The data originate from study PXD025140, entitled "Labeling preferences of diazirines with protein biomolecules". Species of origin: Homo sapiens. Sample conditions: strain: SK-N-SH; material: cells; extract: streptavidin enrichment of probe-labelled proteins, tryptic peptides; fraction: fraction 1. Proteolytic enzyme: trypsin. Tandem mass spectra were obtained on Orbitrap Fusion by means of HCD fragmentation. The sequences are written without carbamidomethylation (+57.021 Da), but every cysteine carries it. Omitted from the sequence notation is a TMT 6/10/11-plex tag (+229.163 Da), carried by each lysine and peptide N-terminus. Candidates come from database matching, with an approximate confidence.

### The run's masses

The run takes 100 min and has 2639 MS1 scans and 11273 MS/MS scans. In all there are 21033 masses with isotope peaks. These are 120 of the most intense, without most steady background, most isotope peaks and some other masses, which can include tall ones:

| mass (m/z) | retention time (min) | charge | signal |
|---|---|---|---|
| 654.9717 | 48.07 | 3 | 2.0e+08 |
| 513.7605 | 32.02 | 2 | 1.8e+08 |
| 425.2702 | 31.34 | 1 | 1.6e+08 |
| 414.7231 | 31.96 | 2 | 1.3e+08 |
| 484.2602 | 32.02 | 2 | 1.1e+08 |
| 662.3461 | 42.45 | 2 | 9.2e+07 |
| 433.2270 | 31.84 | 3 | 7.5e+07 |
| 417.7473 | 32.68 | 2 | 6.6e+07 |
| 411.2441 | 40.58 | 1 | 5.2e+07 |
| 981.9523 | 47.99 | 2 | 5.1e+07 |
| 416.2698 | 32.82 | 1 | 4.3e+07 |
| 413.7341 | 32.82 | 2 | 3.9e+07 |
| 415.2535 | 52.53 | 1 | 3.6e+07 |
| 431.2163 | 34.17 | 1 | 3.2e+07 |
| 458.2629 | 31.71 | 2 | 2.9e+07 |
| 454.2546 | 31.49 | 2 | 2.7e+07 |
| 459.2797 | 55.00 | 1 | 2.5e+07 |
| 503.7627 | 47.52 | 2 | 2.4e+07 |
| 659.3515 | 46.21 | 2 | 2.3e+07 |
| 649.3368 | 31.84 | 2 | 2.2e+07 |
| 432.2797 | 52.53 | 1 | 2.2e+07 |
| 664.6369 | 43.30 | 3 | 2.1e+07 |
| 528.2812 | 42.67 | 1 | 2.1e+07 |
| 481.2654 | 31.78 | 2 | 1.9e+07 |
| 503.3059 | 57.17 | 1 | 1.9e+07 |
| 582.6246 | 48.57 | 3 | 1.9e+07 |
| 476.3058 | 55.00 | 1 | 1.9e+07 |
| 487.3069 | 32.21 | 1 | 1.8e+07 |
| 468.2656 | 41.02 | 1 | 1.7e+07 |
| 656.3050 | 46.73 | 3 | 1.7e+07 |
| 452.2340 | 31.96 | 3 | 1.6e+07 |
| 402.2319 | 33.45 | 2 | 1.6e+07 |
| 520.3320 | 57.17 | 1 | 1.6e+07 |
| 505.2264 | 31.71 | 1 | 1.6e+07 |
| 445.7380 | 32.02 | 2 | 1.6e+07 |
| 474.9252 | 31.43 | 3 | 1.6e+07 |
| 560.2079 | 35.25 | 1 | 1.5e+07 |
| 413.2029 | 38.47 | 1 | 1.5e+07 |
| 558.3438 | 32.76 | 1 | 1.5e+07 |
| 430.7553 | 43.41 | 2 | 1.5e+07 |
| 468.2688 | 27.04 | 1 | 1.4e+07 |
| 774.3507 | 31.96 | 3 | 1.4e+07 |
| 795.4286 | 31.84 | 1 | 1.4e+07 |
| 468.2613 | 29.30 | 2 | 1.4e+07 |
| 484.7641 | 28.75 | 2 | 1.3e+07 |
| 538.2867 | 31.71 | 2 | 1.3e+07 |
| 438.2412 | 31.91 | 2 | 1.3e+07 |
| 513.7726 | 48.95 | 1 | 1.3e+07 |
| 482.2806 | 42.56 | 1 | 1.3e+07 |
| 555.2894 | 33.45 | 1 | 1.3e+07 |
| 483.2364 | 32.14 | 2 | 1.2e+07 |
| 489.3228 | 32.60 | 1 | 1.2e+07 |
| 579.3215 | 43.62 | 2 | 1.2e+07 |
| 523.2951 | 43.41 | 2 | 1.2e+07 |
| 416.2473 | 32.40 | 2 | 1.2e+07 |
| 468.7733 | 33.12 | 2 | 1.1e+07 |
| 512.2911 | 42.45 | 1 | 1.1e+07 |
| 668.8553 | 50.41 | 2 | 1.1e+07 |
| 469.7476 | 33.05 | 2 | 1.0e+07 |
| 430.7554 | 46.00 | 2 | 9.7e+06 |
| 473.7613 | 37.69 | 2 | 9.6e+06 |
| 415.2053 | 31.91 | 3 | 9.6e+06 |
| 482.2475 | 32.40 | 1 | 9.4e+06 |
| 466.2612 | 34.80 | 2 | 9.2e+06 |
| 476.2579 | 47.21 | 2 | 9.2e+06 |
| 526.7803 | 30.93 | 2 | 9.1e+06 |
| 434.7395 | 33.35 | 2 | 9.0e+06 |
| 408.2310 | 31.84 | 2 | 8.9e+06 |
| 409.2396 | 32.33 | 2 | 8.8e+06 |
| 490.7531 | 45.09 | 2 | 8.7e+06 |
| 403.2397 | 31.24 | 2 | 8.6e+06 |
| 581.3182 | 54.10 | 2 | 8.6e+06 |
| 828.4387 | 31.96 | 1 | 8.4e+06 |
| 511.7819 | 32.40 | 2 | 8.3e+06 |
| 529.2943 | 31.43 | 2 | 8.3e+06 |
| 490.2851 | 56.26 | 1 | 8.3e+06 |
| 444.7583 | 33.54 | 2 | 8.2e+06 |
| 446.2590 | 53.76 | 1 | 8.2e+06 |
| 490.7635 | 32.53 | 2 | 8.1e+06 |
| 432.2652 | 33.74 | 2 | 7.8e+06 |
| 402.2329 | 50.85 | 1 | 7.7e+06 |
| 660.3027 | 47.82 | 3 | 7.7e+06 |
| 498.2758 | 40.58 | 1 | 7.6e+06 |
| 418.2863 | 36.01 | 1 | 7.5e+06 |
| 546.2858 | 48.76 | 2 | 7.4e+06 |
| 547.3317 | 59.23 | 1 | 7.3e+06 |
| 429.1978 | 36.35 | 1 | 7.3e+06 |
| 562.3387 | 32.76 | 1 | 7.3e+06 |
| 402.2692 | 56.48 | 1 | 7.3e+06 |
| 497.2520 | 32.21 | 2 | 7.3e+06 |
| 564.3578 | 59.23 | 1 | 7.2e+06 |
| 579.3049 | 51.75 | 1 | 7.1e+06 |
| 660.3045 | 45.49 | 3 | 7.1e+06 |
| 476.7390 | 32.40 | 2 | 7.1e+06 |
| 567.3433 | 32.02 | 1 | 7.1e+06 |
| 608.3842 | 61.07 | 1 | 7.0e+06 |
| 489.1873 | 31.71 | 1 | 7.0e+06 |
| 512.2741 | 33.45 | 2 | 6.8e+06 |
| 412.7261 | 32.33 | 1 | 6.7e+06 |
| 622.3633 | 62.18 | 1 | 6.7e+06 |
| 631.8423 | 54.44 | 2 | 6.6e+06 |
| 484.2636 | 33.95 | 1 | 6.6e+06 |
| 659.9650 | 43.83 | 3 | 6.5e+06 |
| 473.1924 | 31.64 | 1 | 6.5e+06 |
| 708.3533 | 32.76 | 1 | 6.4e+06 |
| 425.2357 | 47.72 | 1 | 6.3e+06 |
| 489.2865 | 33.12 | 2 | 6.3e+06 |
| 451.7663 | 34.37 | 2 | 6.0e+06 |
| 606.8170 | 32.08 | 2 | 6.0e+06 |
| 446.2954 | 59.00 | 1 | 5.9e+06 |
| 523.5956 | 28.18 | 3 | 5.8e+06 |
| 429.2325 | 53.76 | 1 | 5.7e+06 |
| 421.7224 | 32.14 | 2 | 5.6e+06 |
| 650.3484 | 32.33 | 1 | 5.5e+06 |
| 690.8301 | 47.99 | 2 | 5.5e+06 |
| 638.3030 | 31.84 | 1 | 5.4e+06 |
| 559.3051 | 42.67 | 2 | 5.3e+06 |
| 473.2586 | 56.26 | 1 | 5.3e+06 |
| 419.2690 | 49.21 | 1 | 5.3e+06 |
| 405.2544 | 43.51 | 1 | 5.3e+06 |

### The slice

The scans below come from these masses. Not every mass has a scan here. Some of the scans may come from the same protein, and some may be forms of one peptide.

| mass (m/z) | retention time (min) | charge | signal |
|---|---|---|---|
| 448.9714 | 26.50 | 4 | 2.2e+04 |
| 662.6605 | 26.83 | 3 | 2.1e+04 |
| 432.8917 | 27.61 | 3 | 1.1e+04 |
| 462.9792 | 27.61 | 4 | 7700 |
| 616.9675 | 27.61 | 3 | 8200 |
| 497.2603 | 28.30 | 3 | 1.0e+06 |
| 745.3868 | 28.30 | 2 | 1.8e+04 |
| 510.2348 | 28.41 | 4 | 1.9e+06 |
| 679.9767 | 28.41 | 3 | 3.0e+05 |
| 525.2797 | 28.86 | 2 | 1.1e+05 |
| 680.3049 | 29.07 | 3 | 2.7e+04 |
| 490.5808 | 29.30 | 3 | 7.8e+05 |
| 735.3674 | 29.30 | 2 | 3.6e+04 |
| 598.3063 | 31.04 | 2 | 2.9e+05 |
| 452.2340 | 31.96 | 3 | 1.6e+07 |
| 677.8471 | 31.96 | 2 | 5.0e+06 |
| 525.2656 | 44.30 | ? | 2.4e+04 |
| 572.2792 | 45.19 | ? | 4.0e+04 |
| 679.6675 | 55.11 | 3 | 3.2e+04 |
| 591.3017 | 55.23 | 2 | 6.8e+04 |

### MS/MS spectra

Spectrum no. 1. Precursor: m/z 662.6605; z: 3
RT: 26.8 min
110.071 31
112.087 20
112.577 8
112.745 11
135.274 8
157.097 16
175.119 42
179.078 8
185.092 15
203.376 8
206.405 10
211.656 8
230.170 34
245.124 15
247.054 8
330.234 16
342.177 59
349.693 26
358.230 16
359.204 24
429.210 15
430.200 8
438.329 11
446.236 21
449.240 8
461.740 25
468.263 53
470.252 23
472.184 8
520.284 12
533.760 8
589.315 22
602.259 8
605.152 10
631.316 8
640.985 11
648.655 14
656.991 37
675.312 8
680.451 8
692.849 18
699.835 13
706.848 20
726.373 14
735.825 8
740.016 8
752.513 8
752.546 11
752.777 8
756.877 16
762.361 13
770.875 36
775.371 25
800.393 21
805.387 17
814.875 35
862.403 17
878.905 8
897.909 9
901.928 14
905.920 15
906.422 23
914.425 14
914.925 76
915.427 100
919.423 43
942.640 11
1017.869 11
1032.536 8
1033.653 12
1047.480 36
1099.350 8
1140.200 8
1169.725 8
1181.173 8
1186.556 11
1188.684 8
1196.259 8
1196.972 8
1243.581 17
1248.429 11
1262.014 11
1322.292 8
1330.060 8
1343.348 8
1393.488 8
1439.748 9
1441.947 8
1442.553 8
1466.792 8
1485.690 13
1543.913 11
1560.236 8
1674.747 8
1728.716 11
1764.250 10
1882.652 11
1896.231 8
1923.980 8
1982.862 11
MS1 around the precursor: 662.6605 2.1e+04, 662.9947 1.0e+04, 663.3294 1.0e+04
Fragment ions: 175.119 [y1 +R], 359.204 [y3 +PS], 446.236 [y4 +S], 631.316 [y6 +GQ], 775.371 [y8 +GS], 862.403 [y9 +S], 919.423 [y10 +G], 1047.480 [y11 +Q], 814.875 [y17²⁺], 358.230 [b1 +Q], 589.315 [b4 +SSG], 726.373 [b5 +H], 470.252 [b7²⁺ +GR], 706.848 [b13²⁺], 770.875 [b14²⁺ +Q], 245.124 [y2-NH3], 342.177 [y3-NH3], 429.210 [y4-NH3], 1186.556 [y12-NH3], 1243.581 [y13-NH3], 461.740 [b7-NH3²⁺], 762.361 [b14-NH3²⁺], 805.387 [b15-H2O²⁺], 330.234 [a1], 656.991 [parent-NH3³⁺], 157.097 [internal SP-CO], 185.092 [internal SP], 110.071 [immonium H], 112.087 [immonium R-NH3], 230.170 [cleaved tag]
ID: QSSGHGRQGSGSGQSPSR
How sure: 99%
From: Hornerin (HRNR, Q86YZ3), a common contaminant

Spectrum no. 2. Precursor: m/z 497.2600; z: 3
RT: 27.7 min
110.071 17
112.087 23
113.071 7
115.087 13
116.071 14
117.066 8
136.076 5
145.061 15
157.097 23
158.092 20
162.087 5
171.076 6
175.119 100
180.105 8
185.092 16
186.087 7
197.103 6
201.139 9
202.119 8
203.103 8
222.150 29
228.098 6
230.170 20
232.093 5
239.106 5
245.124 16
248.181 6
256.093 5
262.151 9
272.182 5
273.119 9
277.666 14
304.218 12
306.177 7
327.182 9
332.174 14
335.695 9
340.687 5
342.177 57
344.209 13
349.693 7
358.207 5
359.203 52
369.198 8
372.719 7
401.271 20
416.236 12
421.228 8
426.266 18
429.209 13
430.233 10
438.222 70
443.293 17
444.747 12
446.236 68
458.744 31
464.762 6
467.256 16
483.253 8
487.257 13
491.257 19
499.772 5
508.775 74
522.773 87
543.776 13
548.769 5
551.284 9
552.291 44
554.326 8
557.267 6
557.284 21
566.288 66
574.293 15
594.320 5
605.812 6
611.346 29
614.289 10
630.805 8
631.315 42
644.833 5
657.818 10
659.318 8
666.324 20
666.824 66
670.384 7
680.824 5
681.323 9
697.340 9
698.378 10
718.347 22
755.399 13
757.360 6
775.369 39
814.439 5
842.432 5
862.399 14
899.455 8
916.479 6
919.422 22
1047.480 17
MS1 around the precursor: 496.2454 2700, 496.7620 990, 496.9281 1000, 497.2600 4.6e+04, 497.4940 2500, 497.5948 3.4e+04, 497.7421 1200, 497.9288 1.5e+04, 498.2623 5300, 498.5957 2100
Against scan 1, the neutral mass is about 496.20 Da lighter. The peaks in common include that scan's y1, y3, y4, y6, y8, y9, y10 and y11. Moved by the same mass, divided by the ion's charge: scan 1's b7²⁺ to 222.150 (b2²⁺ here), b13²⁺ to 458.744 (b8²⁺ here), b14²⁺ to 522.773 (b9²⁺ here).
Fragment ions: 175.119 [y1 +R], 262.151 [y2 +S], 359.203 [y3 +P], 180.105 [y3²⁺], 446.236 [y4 +S], 574.293 [y5 +Q], 631.315 [y6 +G], 718.347 [y7 +S], 775.369 [y8 +G], 862.399 [y9 +S], 919.422 [y10 +G], 1047.480 [y11 +Q], 443.293 [b2 +GR], 222.150 [b2²⁺], 358.207 [b5²⁺ +QGS], 430.233 [b7²⁺ +GS], 916.479 [b8 +G], 458.744 [b8²⁺], 522.773 [b9²⁺ +Q], 566.288 [b10²⁺ +S], 158.092 [y1-NH3], 245.124 [y2-NH3], 342.177 [y3-NH3], 429.209 [y4-NH3], 557.267 [y5-NH3], 614.289 [y6-NH3], 757.360 [y8-H2O], 426.266 [b2-NH3], 554.326 [b3-NH3], 277.666 [b3-NH3²⁺], 611.346 [b4-NH3], 306.177 [b4-NH3²⁺], 698.378 [b5-NH3], 349.693 [b5-NH3²⁺], 755.399 [b6-NH3], 842.432 [b7-NH3], 421.228 [b7-H2O²⁺], 899.455 [b8-NH3], 557.284 [b10-H2O²⁺], 605.812 [b11-H2O²⁺], 491.257 [parent-H2O³⁺], 117.066 [internal GS-CO], 145.061 [internal GS], 157.097 [internal SP-CO], 185.092 [internal SP], 186.087 [internal QG], 232.093 [internal SGS], 273.119 [internal QGS], 112.087 [immonium R-NH3], 230.170 [cleaved tag]
ID: GRQGSGSGQSPSR
How sure: 99%
From: Hornerin (HRNR, Q86YZ3), a common contaminant

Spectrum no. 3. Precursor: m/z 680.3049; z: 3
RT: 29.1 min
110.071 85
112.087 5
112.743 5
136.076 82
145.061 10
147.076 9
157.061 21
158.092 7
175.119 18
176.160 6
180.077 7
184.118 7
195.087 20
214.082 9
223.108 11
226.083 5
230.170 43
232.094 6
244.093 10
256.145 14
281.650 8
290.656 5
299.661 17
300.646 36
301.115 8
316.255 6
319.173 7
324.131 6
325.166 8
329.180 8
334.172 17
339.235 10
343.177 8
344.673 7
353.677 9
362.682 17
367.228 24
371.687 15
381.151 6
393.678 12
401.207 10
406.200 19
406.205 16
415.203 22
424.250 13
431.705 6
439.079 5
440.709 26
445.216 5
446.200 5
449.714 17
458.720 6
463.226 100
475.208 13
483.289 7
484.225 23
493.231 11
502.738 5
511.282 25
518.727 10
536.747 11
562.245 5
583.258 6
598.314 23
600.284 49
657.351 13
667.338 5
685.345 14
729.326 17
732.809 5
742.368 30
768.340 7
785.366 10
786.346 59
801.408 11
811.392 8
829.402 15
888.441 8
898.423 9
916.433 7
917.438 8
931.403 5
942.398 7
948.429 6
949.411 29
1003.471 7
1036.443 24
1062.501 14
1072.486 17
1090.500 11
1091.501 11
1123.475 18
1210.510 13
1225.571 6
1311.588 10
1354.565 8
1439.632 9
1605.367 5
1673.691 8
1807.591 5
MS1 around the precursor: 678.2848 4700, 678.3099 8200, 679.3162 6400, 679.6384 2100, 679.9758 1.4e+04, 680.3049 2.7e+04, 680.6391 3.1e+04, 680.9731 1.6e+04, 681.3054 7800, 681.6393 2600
Fragment ions: 175.119 [y1 +R], 319.173 [y3 +GS], 406.205 [y4 +S], 463.226 [y5 +G], 600.284 [y6 +H], 300.646 [y6²⁺], 729.326 [y7 +Q[Deamidated]], 786.346 [y8 +G], 393.678 [y8²⁺], 949.411 [y9 +Y], 475.208 [y9²⁺], 1036.443 [y10 +S], 518.727 [y10²⁺], 1123.475 [y11 +S], 562.245 [y11²⁺], 1210.510 [y12 +S], 1354.565 [y14 +GS], 367.228 [b1 +H], 184.118 [b1²⁺], 424.250 [b2 +G], 511.282 [b3 +S], 256.145 [b3²⁺], 598.314 [b4 +S], 299.661 [b4²⁺], 685.345 [b5 +S], 343.177 [b5²⁺], 742.368 [b6 +G], 371.687 [b6²⁺], 829.402 [b7 +S], 415.203 [b7²⁺], 916.433 [b8 +S], 458.720 [b8²⁺], 1003.471 [b9 +S], 1090.500 [b10 +S], 1439.632 [b13 +YGQ[Deamidated]], 158.092 [y1-NH3], 445.216 [y5-H2O], 446.200 [y5-NH3], 583.258 [y6-NH3], 768.340 [y8-H2O], 931.403 [y9-H2O], 290.656 [b4-H2O²⁺], 667.338 [b5-H2O], 334.172 [b5-H2O²⁺], 362.682 [b6-H2O²⁺], 811.392 [b7-H2O], 406.200 [b7-H2O²⁺], 898.423 [b8-H2O], 449.714 [b8-H2O²⁺], 493.231 [b9-H2O²⁺], 1072.486 [b10-H2O], 536.747 [b10-H2O²⁺], 339.235 [a1], 483.289 [a3], 657.351 [a5], 801.408 [a7], 888.441 [a8], 1062.501 [a10], 145.061 [internal GS], 195.087 [internal HG], 214.082 [internal GSS-H2O], 232.094 [internal GSS], 324.131 [internal GQ[Deamidated]H], 381.151 [internal GQ[Deamidated]HG], 110.071 [immonium H], 112.087 [immonium R-NH3], 136.076 [immonium Y], 230.170 [cleaved tag], 917.438 [b8 isotope], 1091.501 [b10 isotope]
ID: HGSSSGSSSSYGQ[Deamidated]HGSGSR
How sure: 99%
From: Hornerin (HRNR, Q86YZ3), a common contaminant

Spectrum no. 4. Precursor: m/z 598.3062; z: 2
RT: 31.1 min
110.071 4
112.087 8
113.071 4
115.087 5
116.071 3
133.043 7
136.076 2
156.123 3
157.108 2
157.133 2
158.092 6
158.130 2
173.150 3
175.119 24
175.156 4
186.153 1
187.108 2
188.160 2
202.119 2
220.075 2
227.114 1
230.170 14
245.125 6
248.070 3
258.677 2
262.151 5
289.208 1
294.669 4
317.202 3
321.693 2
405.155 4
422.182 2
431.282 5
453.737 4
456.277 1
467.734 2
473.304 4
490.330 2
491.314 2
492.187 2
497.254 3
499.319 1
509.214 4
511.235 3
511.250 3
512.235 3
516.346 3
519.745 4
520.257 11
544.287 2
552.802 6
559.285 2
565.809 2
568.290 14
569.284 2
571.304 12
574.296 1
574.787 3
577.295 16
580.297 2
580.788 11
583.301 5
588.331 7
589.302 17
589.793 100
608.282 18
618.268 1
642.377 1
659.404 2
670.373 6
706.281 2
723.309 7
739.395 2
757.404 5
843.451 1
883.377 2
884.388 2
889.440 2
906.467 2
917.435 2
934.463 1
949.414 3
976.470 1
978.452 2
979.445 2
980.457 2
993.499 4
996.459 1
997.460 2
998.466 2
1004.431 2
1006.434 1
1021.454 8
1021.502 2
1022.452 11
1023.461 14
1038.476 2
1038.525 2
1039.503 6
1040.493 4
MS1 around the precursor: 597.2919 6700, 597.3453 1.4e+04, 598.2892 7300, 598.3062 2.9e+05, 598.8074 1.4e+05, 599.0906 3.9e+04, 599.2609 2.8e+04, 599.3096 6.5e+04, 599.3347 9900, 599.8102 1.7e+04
Fragment ions: 175.119 [y1 +R], 262.151 [y2 +S], 422.182 [y3 +C], 509.214 [y4 +S], 608.282 [y5 +V], 723.309 [y6 +D], 317.202 [b1 +S], 473.304 [b2 +R], 588.331 [b3 +D], 934.463 [b6 +VSC], 467.734 [b6²⁺], 1021.502 [b7 +S], 511.250 [b7²⁺], 157.108 [y1-H2O], 158.092 [y1-NH3], 245.125 [y2-NH3], 405.155 [y3-NH3], 492.187 [y4-NH3], 706.281 [y6-NH3], 456.277 [b2-NH3], 571.304 [b3-NH3], 670.373 [b4-NH3], 757.404 [b5-NH3], 917.435 [b6-NH3], 289.208 [a1], 906.467 [a6], 993.499 [a7], 589.302 [parent-H2O²⁺], 589.793 [parent-NH3²⁺], 187.108 [internal VS], 220.075 [internal SC-CO], 248.070 [internal SC], 112.087 [immonium R-NH3], 133.043 [immonium C(cam)], 230.170 [cleaved tag]
ID: SRDVSCSR
How sure: 99%
From: Myeloid-associated differentiation marker (MYADM, Q96S97)

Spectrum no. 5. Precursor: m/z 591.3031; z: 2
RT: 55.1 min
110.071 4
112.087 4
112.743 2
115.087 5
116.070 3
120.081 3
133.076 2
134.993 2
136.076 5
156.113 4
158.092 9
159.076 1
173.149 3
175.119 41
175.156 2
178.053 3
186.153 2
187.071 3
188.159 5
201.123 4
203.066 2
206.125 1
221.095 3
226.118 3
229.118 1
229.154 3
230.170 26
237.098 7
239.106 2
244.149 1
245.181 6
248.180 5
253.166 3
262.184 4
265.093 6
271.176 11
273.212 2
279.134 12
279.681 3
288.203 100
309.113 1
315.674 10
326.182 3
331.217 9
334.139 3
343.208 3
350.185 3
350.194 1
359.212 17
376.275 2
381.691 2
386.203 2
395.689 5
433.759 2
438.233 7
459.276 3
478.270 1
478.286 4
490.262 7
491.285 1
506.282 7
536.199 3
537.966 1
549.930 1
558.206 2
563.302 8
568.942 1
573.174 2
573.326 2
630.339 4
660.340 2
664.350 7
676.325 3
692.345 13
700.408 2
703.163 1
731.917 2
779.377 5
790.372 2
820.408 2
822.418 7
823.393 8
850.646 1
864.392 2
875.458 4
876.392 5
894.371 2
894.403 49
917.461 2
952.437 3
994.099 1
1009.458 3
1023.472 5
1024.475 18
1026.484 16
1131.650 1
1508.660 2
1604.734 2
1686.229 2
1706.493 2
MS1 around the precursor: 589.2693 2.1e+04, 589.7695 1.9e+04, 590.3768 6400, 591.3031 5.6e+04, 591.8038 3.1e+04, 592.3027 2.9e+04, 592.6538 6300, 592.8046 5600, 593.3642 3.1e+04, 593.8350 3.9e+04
Fragment ions: 175.119 [y1 +R], 288.203 [y2 +L], 490.262 [y4 +SD], 676.325 [y6 +GE], 823.393 [y7 +F], 359.212 [b1 +E], 506.282 [b2 +F], 563.302 [b3 +G], 692.345 [b4 +E], 779.377 [b5 +S], 894.403 [b6 +D], 158.092 [y1-NH3], 271.176 [y2-NH3], 386.203 [y3-NH3], 876.392 [b6-H2O], 331.217 [a1], 478.286 [a2], 664.350 [a4], 159.076 [internal GE-CO], 187.071 [internal GE], 201.123 [internal DL-CO], 203.066 [internal SD], 229.118 [internal DL], 334.139 [internal FGE], 112.087 [immonium R-NH3], 120.081 [immonium F], 230.170 [cleaved tag]
ID: EFGESDLR
How sure: 99%
From: Cytoplasmic dynein 1 heavy chain 1 (DYNC1H1, Q14204)

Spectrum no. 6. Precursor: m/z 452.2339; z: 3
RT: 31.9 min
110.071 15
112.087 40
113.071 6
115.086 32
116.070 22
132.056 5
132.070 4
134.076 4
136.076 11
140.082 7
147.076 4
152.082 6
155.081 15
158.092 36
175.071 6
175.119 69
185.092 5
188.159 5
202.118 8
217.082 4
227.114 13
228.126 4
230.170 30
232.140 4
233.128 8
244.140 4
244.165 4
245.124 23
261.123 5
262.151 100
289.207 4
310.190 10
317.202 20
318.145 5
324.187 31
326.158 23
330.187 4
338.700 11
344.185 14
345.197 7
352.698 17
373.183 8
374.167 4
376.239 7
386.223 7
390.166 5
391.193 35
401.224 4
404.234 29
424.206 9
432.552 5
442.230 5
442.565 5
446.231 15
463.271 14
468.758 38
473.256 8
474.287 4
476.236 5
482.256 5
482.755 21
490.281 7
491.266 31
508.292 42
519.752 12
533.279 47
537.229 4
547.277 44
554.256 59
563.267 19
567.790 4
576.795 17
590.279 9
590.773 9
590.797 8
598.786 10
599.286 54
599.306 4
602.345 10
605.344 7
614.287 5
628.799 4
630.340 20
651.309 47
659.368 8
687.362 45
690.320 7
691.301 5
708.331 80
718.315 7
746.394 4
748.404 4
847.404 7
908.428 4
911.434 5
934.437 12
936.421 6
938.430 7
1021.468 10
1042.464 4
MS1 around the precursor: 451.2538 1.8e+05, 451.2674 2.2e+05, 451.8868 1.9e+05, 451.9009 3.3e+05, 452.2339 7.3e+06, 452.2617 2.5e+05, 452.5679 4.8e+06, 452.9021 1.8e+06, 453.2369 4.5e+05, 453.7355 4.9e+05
Fragment ions: 175.119 [y1 +R], 262.151 [y2 +S], 391.193 [y3 +E], 554.256 [y4 +Y], 651.309 [y5 +P], 326.158 [y5²⁺], 708.331 [y6 +G], 476.236 [y8²⁺ +SR], 519.752 [y9²⁺ +S], 317.202 [b1 +S], 404.234 [b2 +S], 491.266 [b3 +S], 324.187 [b4²⁺ +R], 352.698 [b5²⁺ +G], 401.224 [b6²⁺ +P], 482.755 [b7²⁺ +Y], 547.277 [b8²⁺ +E], 590.797 [b9²⁺ +S], 158.092 [y1-NH3], 244.140 [y2-H2O], 245.124 [y2-NH3], 373.183 [y3-H2O], 374.167 [y3-NH3], 537.229 [y4-NH3], 690.320 [y6-H2O], 691.301 [y6-NH3], 847.404 [y7-NH3], 424.206 [y7-NH3²⁺], 934.437 [y8-NH3], 1021.468 [y9-NH3], 386.223 [b2-H2O], 473.256 [b3-H2O], 630.340 [b4-NH3], 687.362 [b5-NH3], 344.185 [b5-NH3²⁺], 289.207 [a1], 376.239 [a2], 463.271 [a3], 446.231 [parent-H2O³⁺], 147.076 [internal SS-CO], 155.081 [internal GP], 175.071 [internal SS], 217.082 [internal ES], 233.128 [internal PY-CO], 261.123 [internal PY], 318.145 [internal GPY], 390.166 [internal PYE], 112.087 [immonium R-NH3], 136.076 [immonium Y], 230.170 [cleaved tag]
ID: SSSRGPYESR
How sure: 99%
From: Hornerin (HRNR, Q86YZ3), a common contaminant

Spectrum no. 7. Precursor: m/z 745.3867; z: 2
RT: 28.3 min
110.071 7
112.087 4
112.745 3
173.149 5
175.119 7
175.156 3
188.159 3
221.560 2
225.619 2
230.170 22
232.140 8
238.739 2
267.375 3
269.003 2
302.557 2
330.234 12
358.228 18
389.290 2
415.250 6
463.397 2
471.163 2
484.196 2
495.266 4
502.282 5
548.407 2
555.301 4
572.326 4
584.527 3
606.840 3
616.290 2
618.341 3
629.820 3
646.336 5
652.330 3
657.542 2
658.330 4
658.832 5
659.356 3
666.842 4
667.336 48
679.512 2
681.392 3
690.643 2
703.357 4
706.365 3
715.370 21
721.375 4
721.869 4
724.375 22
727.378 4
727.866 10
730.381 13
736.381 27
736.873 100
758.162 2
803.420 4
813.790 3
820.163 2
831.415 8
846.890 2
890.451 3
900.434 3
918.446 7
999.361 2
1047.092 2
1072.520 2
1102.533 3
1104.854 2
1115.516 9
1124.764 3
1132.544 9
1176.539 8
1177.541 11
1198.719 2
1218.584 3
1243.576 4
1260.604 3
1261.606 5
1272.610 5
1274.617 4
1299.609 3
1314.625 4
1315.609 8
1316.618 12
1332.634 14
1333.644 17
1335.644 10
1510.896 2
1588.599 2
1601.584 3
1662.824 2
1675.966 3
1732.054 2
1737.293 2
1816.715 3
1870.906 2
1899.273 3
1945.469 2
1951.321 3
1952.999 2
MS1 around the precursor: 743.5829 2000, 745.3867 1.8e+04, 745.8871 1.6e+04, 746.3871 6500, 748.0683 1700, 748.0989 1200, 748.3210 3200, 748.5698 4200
Fragment ions: 175.119 [y1 +R], 232.140 [y2 +G], 572.326 [y5 +PSR], 659.356 [y6 +S], 1132.544 [y12], 358.228 [b1 +Q], 415.250 [b2 +G], 502.282 [b3 +S], 646.336 [b5 +GS], 703.357 [b6 +G], 831.415 [b7 +Q], 918.446 [b8 +S], 1102.533 [b10 +PS], 629.820 [b11²⁺ +R], 658.330 [b12²⁺ +G], 555.301 [y5-NH3], 1115.516 [y12-NH3], 900.434 [b8-H2O], 330.234 [a1], 618.341 [a5], 803.420 [a7], 890.451 [a8], 736.381 [parent-H2O²⁺], 736.873 [parent-NH3²⁺], 112.087 [immonium R-NH3], 230.170 [cleaved tag], 658.832 [b12²⁺ isotope]
ID: QGSGSGQSPSRGR
How sure: 99%
From: Hornerin (HRNR, Q86YZ3), a common contaminant

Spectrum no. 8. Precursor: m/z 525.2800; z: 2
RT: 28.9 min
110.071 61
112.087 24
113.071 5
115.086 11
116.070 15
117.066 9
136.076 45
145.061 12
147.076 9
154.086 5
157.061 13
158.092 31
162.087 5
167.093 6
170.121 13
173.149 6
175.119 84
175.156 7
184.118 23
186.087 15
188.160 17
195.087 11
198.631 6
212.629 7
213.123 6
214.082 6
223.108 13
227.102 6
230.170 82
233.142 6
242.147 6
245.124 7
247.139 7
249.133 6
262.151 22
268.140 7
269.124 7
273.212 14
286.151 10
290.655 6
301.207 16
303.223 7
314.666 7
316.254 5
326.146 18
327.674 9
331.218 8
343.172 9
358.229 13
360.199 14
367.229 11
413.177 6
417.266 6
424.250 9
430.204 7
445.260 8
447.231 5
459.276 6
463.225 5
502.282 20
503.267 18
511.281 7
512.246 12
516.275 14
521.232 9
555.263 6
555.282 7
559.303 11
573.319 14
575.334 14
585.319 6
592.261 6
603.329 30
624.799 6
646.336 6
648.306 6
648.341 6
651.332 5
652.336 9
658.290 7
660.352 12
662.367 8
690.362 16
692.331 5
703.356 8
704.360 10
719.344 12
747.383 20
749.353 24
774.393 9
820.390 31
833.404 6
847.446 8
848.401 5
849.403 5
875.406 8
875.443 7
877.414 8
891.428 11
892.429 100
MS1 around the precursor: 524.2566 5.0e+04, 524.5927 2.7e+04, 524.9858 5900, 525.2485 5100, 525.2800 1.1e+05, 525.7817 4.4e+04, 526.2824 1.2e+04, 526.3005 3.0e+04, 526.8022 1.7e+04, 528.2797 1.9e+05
Fragment ions: 175.119 [y1 +R], 360.199 [y3 +GQ], 447.231 [y4 +S], 692.331 [y7 +SGT], 749.353 [y8 +G], 301.207 [b1 +A], 358.229 [b2 +G], 445.260 [b3 +S], 502.282 [b4 +G], 603.329 [b5 +T], 690.362 [b6 +S], 747.383 [b7 +G], 875.443 [b8 +Q], 158.092 [y1-NH3], 286.151 [y2-NH3], 343.172 [y3-NH3], 430.204 [y4-NH3], 585.319 [b5-H2O], 273.212 [a1], 417.266 [a3], 575.334 [a5], 662.367 [a6], 847.446 [a8], 516.275 [parent-H2O²⁺], 112.087 [immonium R-NH3], 230.170 [cleaved tag]
ID: AGSGTSGQR
How sure: 99%
From: Procollagen C-endopeptidase enhancer 1 (PCOLCE, Q15113)

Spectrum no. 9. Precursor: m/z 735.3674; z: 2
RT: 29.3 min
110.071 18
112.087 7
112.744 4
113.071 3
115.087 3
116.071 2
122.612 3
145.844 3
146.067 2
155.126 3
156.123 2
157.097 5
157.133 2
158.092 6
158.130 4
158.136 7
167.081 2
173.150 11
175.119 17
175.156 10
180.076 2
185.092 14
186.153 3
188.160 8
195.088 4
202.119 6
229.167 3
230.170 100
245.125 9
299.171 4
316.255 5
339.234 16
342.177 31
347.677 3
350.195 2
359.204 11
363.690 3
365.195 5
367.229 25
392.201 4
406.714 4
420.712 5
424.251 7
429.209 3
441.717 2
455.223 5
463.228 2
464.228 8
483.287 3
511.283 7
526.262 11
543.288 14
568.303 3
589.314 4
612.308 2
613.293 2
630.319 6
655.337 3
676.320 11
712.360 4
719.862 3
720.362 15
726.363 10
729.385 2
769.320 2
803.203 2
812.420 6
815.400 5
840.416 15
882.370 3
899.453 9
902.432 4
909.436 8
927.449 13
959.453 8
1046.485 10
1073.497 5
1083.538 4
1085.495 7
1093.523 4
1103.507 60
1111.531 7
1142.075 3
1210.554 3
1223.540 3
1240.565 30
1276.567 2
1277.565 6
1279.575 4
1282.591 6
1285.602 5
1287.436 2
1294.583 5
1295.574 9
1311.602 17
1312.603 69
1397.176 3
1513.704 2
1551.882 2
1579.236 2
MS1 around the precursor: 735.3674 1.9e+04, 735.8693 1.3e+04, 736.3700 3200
Fragment ions: 175.119 [y1 +R], 359.204 [y3 +PS], 543.288 [y5 +PS], 630.319 [y6 +S], 815.400 [y8 +GQ], 902.432 [y9 +S], 959.453 [y10 +G], 1046.485 [y11 +S], 1103.507 [y12 +G], 367.229 [b1 +H], 424.251 [b2 +G], 511.283 [b3 +S], 568.303 [b4 +G], 655.337 [b5 +S], 712.360 [b6 +G], 840.416 [b7 +Q], 420.712 [b7²⁺], 927.449 [b8 +S], 464.228 [b8²⁺], 1111.531 [b10 +PS], 158.092 [y1-NH3], 245.125 [y2-NH3], 342.177 [y3-NH3], 429.209 [y4-NH3], 526.262 [y5-NH3], 612.308 [y6-H2O], 613.293 [y6-NH3], 1085.495 [y12-H2O], 347.677 [b6-H2O²⁺], 909.436 [b8-H2O], 455.223 [b8-H2O²⁺], 1093.523 [b10-H2O], 339.234 [a1], 483.287 [a3], 812.420 [a7], 899.453 [a8], 1083.538 [a10], 726.363 [parent-H2O²⁺], 157.097 [internal SP-CO], 167.081 [internal SP-H2O], 185.092 [internal SP], 110.071 [immonium H], 112.087 [immonium R-NH3], 230.170 [cleaved tag]
ID: HGSGSGQSPSPSR
How sure: 99%
From: Hornerin (HRNR, Q86YZ3), a common contaminant

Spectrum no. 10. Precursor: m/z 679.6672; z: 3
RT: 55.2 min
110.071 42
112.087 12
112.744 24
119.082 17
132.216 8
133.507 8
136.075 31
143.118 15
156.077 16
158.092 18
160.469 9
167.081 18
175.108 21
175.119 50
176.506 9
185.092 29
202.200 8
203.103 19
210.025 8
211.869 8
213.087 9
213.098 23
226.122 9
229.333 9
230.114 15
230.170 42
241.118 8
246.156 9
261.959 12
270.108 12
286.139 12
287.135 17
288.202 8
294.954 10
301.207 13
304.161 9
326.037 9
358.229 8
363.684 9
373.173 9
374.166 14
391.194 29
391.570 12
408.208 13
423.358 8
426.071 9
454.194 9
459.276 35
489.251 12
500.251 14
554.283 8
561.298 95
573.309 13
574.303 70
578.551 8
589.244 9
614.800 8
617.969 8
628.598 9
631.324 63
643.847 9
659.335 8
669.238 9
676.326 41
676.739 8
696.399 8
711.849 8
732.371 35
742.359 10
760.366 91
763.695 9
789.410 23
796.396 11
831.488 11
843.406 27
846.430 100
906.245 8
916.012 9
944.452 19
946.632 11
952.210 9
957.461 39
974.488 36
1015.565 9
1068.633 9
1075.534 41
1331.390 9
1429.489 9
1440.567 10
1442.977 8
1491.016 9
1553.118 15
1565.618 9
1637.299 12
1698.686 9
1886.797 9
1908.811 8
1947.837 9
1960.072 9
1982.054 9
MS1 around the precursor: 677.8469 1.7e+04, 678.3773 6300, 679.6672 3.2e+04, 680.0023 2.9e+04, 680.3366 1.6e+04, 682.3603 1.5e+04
Fragment ions: 175.119 [y1 +R], 304.161 [y2 +E], 391.194 [y3 +S], 561.298 [y5 +GL], 676.326 [y6 +D], 789.410 [y7 +L], 846.430 [y8 +G], 974.488 [y9 +Q], 1075.534 [y10 +T], 301.207 [b1 +A], 358.229 [b2 +G], 459.276 [b3 +T], 574.303 [b4 +D], 631.324 [b5 +G], 760.366 [b6 +E], 158.092 [y1-NH3], 287.135 [y2-NH3], 374.166 [y3-NH3], 957.461 [y9-NH3], 742.359 [b6-H2O], 843.406 [b7-H2O], 944.452 [b8-H2O], 732.371 [a6], 175.108 [internal TT-CO], 185.092 [internal TT-H2O], 203.103 [internal TT], 230.114 [internal TQ], 286.139 [internal GLD], 373.173 [internal DGLS], 112.087 [immonium R-NH3], 230.170 [cleaved tag]
ID: AGTDGETTTQGLDGLSER
How sure: 99%
From: Fructose-bisphosphate aldolase C (ALDOC, P09972)

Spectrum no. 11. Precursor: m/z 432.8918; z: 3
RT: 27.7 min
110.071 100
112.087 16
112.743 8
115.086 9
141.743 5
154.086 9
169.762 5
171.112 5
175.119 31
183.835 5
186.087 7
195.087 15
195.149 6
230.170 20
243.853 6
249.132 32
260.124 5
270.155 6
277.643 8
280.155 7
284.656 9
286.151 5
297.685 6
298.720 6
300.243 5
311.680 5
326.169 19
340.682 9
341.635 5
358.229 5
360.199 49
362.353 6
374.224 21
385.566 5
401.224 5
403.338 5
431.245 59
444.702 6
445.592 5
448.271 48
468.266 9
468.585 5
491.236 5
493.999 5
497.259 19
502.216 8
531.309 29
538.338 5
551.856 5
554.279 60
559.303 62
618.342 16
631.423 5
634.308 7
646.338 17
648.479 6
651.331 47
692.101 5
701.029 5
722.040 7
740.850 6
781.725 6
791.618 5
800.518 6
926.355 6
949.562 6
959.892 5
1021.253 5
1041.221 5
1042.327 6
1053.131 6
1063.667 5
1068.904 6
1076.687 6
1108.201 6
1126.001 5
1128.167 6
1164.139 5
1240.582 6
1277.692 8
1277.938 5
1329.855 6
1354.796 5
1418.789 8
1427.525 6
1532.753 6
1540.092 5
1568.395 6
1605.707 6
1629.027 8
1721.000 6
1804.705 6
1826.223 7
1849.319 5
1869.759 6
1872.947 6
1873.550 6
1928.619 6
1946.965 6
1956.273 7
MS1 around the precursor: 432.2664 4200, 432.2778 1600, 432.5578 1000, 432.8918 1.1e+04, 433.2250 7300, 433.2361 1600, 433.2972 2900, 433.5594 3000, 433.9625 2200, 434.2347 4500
Fragment ions: 175.119 [y1 +R], 360.199 [y3 +GQ], 497.259 [y4 +H], 249.132 [y4²⁺], 554.279 [y5 +G], 277.643 [y5²⁺], 651.331 [y6 +P], 326.169 [y6²⁺], 374.224 [b2 +GS], 431.245 [b3 +G], 559.303 [b4 +Q], 646.338 [b5 +S], 286.151 [y2-NH3], 634.308 [y6-NH3], 531.309 [a4], 618.342 [a5], 186.087 [internal GQ], 195.087 [internal GH], 110.071 [immonium H], 112.087 [immonium R-NH3], 230.170 [cleaved tag]
ID: GSGQSPGHGQR
How sure: 99%
From: Hornerin (HRNR, Q86YZ3), a common contaminant

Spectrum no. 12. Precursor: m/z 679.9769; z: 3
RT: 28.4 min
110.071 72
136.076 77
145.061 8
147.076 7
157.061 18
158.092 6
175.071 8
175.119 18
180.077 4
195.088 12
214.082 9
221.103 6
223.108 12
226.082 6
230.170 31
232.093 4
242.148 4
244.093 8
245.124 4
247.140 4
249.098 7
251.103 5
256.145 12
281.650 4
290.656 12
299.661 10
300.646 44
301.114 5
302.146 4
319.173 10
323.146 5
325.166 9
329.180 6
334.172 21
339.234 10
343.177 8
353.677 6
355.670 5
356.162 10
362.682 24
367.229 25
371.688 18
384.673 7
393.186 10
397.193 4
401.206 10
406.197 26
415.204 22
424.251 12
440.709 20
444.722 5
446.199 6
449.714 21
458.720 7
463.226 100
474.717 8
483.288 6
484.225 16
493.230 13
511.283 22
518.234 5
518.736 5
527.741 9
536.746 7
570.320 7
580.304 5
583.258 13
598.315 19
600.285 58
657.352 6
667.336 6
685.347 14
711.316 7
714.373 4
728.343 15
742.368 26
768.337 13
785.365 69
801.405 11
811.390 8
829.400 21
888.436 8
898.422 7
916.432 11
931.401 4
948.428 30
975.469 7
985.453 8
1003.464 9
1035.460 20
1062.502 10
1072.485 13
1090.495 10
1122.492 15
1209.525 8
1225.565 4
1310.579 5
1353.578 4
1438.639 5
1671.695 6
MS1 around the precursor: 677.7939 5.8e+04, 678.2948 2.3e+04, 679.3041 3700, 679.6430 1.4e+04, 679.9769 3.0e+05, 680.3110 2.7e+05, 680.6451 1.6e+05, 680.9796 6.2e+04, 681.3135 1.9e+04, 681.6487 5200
Compared with scan 3, the neutral mass is about 0.98 Da lighter. Recurring here: scan 3's b8²⁺, b9, b10, y1, y3, y5, y6 and y6²⁺. Shifted by that mass, divided by the ion's charge: scan 3's b13 to 1438.639, y7 to 728.343, y8 to 785.365, y8²⁺ to 393.186, y9 to 948.428.
Fragment ions: 175.119 [y1 +R], 319.173 [y3 +GS], 463.226 [y5 +GS], 600.285 [y6 +H], 300.646 [y6²⁺], 728.343 [y7 +Q], 785.365 [y8 +G], 393.186 [y8²⁺], 948.428 [y9 +Y], 474.717 [y9²⁺], 1035.460 [y10 +S], 518.234 [y10²⁺], 1122.492 [y11 +S], 1209.525 [y12 +S], 1353.578 [y14 +GS], 1671.695 [y18], 367.229 [b1 +H], 424.251 [b2 +G], 511.283 [b3 +S], 256.145 [b3²⁺], 598.315 [b4 +S], 299.661 [b4²⁺], 685.347 [b5 +S], 343.177 [b5²⁺], 742.368 [b6 +G], 371.688 [b6²⁺], 829.400 [b7 +S], 415.204 [b7²⁺], 916.432 [b8 +S], 458.720 [b8²⁺], 1003.464 [b9 +S], 1090.495 [b10 +S], 1310.579 [b12 +YG], 1438.639 [b13 +Q], 158.092 [y1-NH3], 245.124 [y2-NH3], 302.146 [y3-NH3], 446.199 [y5-NH3], 583.258 [y6-NH3], 711.316 [y7-NH3], 355.670 [y7-H2O²⁺], 356.162 [y7-NH3²⁺], 768.337 [y8-NH3], 384.673 [y8-NH3²⁺], 931.401 [y9-NH3], 247.140 [b3-H2O²⁺], 580.304 [b4-H2O], 290.656 [b4-H2O²⁺], 667.336 [b5-H2O], 334.172 [b5-H2O²⁺], 362.682 [b6-H2O²⁺], 811.390 [b7-H2O], 898.422 [b8-H2O], 449.714 [b8-H2O²⁺], 985.453 [b9-H2O], 493.230 [b9-H2O²⁺], 1072.485 [b10-H2O], 536.746 [b10-H2O²⁺], 339.234 [a1], 483.288 [a3], 570.320 [a4], 657.352 [a5], 714.373 [a6], 801.405 [a7], 888.436 [a8], 975.469 [a9], 1062.502 [a10], 145.061 [internal GS], 147.076 [internal SS-CO], 157.061 [internal SS-H2O], 175.071 [internal SS], 195.088 [internal HG], 214.082 [internal GSS-H2O], 223.108 [internal SY-CO], 232.093 [internal GSS], 251.103 [internal SY], 323.146 [internal GQH], 110.071 [immonium H], 136.076 [immonium Y], 230.170 [cleaved tag], 518.736 [y10²⁺ isotope]
ID: HGSSSGSSSSYGQHGSGSR
How sure: 99%
From: Hornerin (HRNR, Q86YZ3), a common contaminant

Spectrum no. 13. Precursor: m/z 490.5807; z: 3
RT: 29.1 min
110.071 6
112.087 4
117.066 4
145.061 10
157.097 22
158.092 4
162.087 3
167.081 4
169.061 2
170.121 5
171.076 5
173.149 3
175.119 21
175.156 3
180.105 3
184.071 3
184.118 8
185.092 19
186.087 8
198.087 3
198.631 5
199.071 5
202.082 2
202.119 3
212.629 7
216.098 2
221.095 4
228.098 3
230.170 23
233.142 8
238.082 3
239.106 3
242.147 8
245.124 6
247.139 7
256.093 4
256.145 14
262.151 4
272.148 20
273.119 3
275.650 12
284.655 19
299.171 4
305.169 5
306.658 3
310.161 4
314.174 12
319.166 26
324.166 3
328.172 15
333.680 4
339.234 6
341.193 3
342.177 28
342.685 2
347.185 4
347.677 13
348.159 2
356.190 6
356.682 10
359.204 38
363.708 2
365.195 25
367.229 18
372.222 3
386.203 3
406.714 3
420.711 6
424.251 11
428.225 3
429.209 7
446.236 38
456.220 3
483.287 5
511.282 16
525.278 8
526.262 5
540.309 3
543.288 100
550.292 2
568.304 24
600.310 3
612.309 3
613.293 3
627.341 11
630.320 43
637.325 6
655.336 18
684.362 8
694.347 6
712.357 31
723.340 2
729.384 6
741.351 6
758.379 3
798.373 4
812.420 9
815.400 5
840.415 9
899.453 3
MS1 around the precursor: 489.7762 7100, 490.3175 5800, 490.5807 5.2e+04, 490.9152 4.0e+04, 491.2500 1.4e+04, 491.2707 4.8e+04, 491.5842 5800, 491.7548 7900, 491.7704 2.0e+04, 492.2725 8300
Same neutral mass as scan 9, at another charge and at about the same time. Shared peaks include that scan's b6, b7, b7²⁺, y1, y3, y5, y6 and y8.
Fragment ions: 175.119 [y1 +R], 262.151 [y2 +S], 359.204 [y3 +P], 180.105 [y3²⁺], 446.236 [y4 +S], 543.288 [y5 +P], 272.148 [y5²⁺], 630.320 [y6 +S], 758.379 [y7 +Q], 815.400 [y8 +G], 367.229 [b1 +H], 184.118 [b1²⁺], 424.251 [b2 +G], 212.629 [b2²⁺], 511.282 [b3 +S], 256.145 [b3²⁺], 568.304 [b4 +G], 284.655 [b4²⁺], 655.336 [b5 +S], 328.172 [b5²⁺], 712.357 [b6 +G], 356.682 [b6²⁺], 840.415 [b7 +Q], 420.711 [b7²⁺], 158.092 [y1-NH3], 245.124 [y2-NH3], 341.193 [y3-H2O], 342.177 [y3-NH3], 428.225 [y4-H2O], 429.209 [y4-NH3], 525.278 [y5-H2O], 526.262 [y5-NH3], 612.309 [y6-H2O], 613.293 [y6-NH3], 306.658 [y6-H2O²⁺], 741.351 [y7-NH3], 798.373 [y8-NH3], 247.139 [b3-H2O²⁺], 550.292 [b4-H2O], 275.650 [b4-H2O²⁺], 637.325 [b5-H2O], 319.166 [b5-H2O²⁺], 694.347 [b6-H2O], 347.677 [b6-H2O²⁺], 339.234 [a1], 483.287 [a3], 540.309 [a4], 627.341 [a5], 684.362 [a6], 812.420 [a7], 117.066 [internal GS-CO], 145.061 [internal GS], 157.097 [internal SP-CO], 167.081 [internal SP-H2O], 184.071 [internal GSG-H2O], 185.092 [internal SP], 186.087 [internal GQ], 198.087 [internal QS-H2O], 202.082 [internal GSG], 216.098 [internal QS], 273.119 [internal SGQ], 110.071 [immonium H], 112.087 [immonium R-NH3], 230.170 [cleaved tag]
ID: HGSGSGQSPSPSR
How sure: 99%
From: Hornerin (HRNR, Q86YZ3), a common contaminant

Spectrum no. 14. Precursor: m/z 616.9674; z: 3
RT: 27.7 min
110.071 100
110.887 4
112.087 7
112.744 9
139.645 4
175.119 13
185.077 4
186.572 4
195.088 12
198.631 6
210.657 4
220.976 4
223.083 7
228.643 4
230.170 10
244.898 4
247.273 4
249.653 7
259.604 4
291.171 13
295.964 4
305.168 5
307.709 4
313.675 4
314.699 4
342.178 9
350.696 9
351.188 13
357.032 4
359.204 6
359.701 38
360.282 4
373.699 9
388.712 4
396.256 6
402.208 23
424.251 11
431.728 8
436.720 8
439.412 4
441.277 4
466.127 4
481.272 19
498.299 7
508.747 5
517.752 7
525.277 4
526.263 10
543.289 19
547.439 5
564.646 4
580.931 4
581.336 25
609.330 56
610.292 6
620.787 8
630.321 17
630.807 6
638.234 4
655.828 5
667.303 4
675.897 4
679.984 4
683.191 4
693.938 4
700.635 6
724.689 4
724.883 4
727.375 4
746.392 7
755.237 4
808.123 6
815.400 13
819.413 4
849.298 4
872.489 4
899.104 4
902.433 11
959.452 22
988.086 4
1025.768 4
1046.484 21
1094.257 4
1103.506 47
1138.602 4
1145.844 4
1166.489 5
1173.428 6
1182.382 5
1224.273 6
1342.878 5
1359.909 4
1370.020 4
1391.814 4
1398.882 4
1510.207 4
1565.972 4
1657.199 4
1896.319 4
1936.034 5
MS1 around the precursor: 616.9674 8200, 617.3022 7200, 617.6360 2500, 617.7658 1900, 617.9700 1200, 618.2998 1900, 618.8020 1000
Against scan 13, this peptide measures about 379.16 Da heavier. Shared peaks include that scan's y1, y3, y5, y6 and y8. Shifted by that mass, divided by the ion's charge: that scan's b1 to 746.392 (b5 here), b1²⁺ to 373.699 (b5²⁺ here), b2²⁺ to 402.208 (b6²⁺ here), b5²⁺ to 517.752 (b9²⁺ here), b7²⁺ to 610.292 (b11²⁺ here).
Fragment ions: 175.119 [y1 +R], 359.204 [y3 +PS], 543.289 [y5 +PS], 630.321 [y6 +S], 815.400 [y8 +GQ], 902.433 [y9 +S], 959.452 [y10 +G], 1046.484 [y11 +S], 1103.506 [y12 +G], 620.787 [y13²⁺ +H], 424.251 [b2 +GH], 481.272 [b3 +G], 609.330 [b4 +Q], 305.168 [b4²⁺], 746.392 [b5 +H], 373.699 [b5²⁺], 402.208 [b6²⁺ +G], 517.752 [b9²⁺ +SGS], 610.292 [b11²⁺ +GQ], 342.178 [y3-NH3], 525.277 [y5-H2O], 526.263 [y5-NH3], 436.720 [b7-H2O²⁺], 508.747 [b9-H2O²⁺], 396.256 [a2], 581.336 [a4], 195.088 [internal HG], 110.071 [immonium H], 112.087 [immonium R-NH3], 230.170 [cleaved tag]
ID: GHGQHGSGSGQSPSPSR
How sure: 99%
From: Hornerin (HRNR, Q86YZ3), a common contaminant

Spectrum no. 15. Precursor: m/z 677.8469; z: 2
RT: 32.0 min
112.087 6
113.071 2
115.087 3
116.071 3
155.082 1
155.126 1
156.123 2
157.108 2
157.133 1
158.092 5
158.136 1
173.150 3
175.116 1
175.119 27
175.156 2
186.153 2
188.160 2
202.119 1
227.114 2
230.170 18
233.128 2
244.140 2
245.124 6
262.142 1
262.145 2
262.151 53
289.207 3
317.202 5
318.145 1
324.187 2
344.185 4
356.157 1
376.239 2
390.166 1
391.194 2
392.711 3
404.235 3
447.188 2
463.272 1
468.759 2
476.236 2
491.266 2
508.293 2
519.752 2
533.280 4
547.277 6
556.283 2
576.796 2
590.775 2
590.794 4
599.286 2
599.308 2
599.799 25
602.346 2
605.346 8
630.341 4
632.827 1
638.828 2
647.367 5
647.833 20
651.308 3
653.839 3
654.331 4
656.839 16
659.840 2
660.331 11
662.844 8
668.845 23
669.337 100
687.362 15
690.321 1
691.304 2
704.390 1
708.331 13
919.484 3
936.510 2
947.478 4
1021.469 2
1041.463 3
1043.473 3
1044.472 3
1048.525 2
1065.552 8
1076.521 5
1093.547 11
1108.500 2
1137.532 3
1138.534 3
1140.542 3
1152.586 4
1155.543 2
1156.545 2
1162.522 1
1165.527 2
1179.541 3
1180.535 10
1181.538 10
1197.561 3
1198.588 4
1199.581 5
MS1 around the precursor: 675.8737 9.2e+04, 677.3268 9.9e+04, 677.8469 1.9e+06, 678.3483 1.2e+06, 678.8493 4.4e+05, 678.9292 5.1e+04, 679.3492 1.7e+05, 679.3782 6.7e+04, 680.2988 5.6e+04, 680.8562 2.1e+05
The same neutral mass as scan 6, at another charge and at about the same time. Recurring here: that scan's b9²⁺, y1, y2, y3, y5, y6, y8²⁺ and y9²⁺.
Fragment ions: 175.119 [y1 +R], 262.151 [y2 +S], 391.194 [y3 +E], 651.308 [y5 +PY], 708.331 [y6 +G], 476.236 [y8²⁺ +SR], 519.752 [y9²⁺ +S], 317.202 [b1 +S], 404.235 [b2 +S], 491.266 [b3 +S], 647.367 [b4 +R], 704.390 [b5 +G], 1093.547 [b8 +PYE], 547.277 [b8²⁺], 590.794 [b9²⁺ +S], 157.108 [y1-H2O], 158.092 [y1-NH3], 244.140 [y2-H2O], 245.124 [y2-NH3], 690.321 [y6-H2O], 691.304 [y6-NH3], 1021.469 [y9-NH3], 630.341 [b4-NH3], 687.362 [b5-NH3], 344.185 [b5-NH3²⁺], 392.711 [b6-NH3²⁺], 947.478 [b7-NH3], 1076.521 [b8-NH3], 289.207 [a1], 376.239 [a2], 463.272 [a3], 1065.552 [a8], 668.845 [parent-H2O²⁺], 669.337 [parent-NH3²⁺], 155.082 [internal GP], 318.145 [internal GPY], 390.166 [internal PYE], 447.188 [internal GPYE], 112.087 [immonium R-NH3], 230.170 [cleaved tag]
ID: SSSRGPYESR
How sure: 99%
From: Hornerin (HRNR, Q86YZ3), a common contaminant

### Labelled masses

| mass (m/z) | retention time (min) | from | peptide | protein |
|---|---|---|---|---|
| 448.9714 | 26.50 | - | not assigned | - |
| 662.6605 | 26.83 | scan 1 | QSSGHGRQGSGSGQSPSR | HRNR, a contaminant |
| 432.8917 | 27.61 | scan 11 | GSGQSPGHGQR | HRNR, a contaminant |
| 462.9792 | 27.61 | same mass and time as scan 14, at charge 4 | GHGQHGSGSGQSPSPSR | HRNR, a contaminant |
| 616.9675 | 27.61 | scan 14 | GHGQHGSGSGQSPSPSR | HRNR, a contaminant |
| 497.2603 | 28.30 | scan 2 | GRQGSGSGQSPSR | HRNR, a contaminant |
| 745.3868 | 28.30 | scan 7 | QGSGSGQSPSRGR | HRNR, a contaminant |
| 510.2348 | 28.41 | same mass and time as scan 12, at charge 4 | HGSSSGSSSSYGQHGSGSR | HRNR, a contaminant |
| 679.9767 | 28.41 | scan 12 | HGSSSGSSSSYGQHGSGSR | HRNR, a contaminant |
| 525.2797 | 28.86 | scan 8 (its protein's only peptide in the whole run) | AGSGTSGQR | PCOLCE (rests on one peptide) |
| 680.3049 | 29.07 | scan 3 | HGSSSGSSSSYGQ[Deamidated]HGSGSR | HRNR, a contaminant |
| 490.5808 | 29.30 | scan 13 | HGSGSGQSPSPSR | HRNR, a contaminant |
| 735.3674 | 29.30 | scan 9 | HGSGSGQSPSPSR | HRNR, a contaminant |
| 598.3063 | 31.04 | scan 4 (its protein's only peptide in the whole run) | SRDVSCSR | MYADM (rests on one peptide) |
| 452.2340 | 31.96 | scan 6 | SSSRGPYESR | HRNR, a contaminant |
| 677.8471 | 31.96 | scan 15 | SSSRGPYESR | HRNR, a contaminant |
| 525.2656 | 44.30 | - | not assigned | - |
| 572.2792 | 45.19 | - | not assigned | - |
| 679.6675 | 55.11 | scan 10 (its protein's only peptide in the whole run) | AGTDGETTTQGLDGLSER | ALDOC (rests on one peptide) |
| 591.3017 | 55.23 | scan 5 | EFGESDLR | DYNC1H1 |

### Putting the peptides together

- Scans 1, 2, 3, 6, 7, 9, 11, 12, 13, 14 and 15: 8 peptides of Hornerin (HRNR, Q86YZ3), a common contaminant. These scans cover residues 419-429, 533-545, 652-664, 973-991, 995-1011, 1268-1277 and 1698-1715 of its 2850 residues.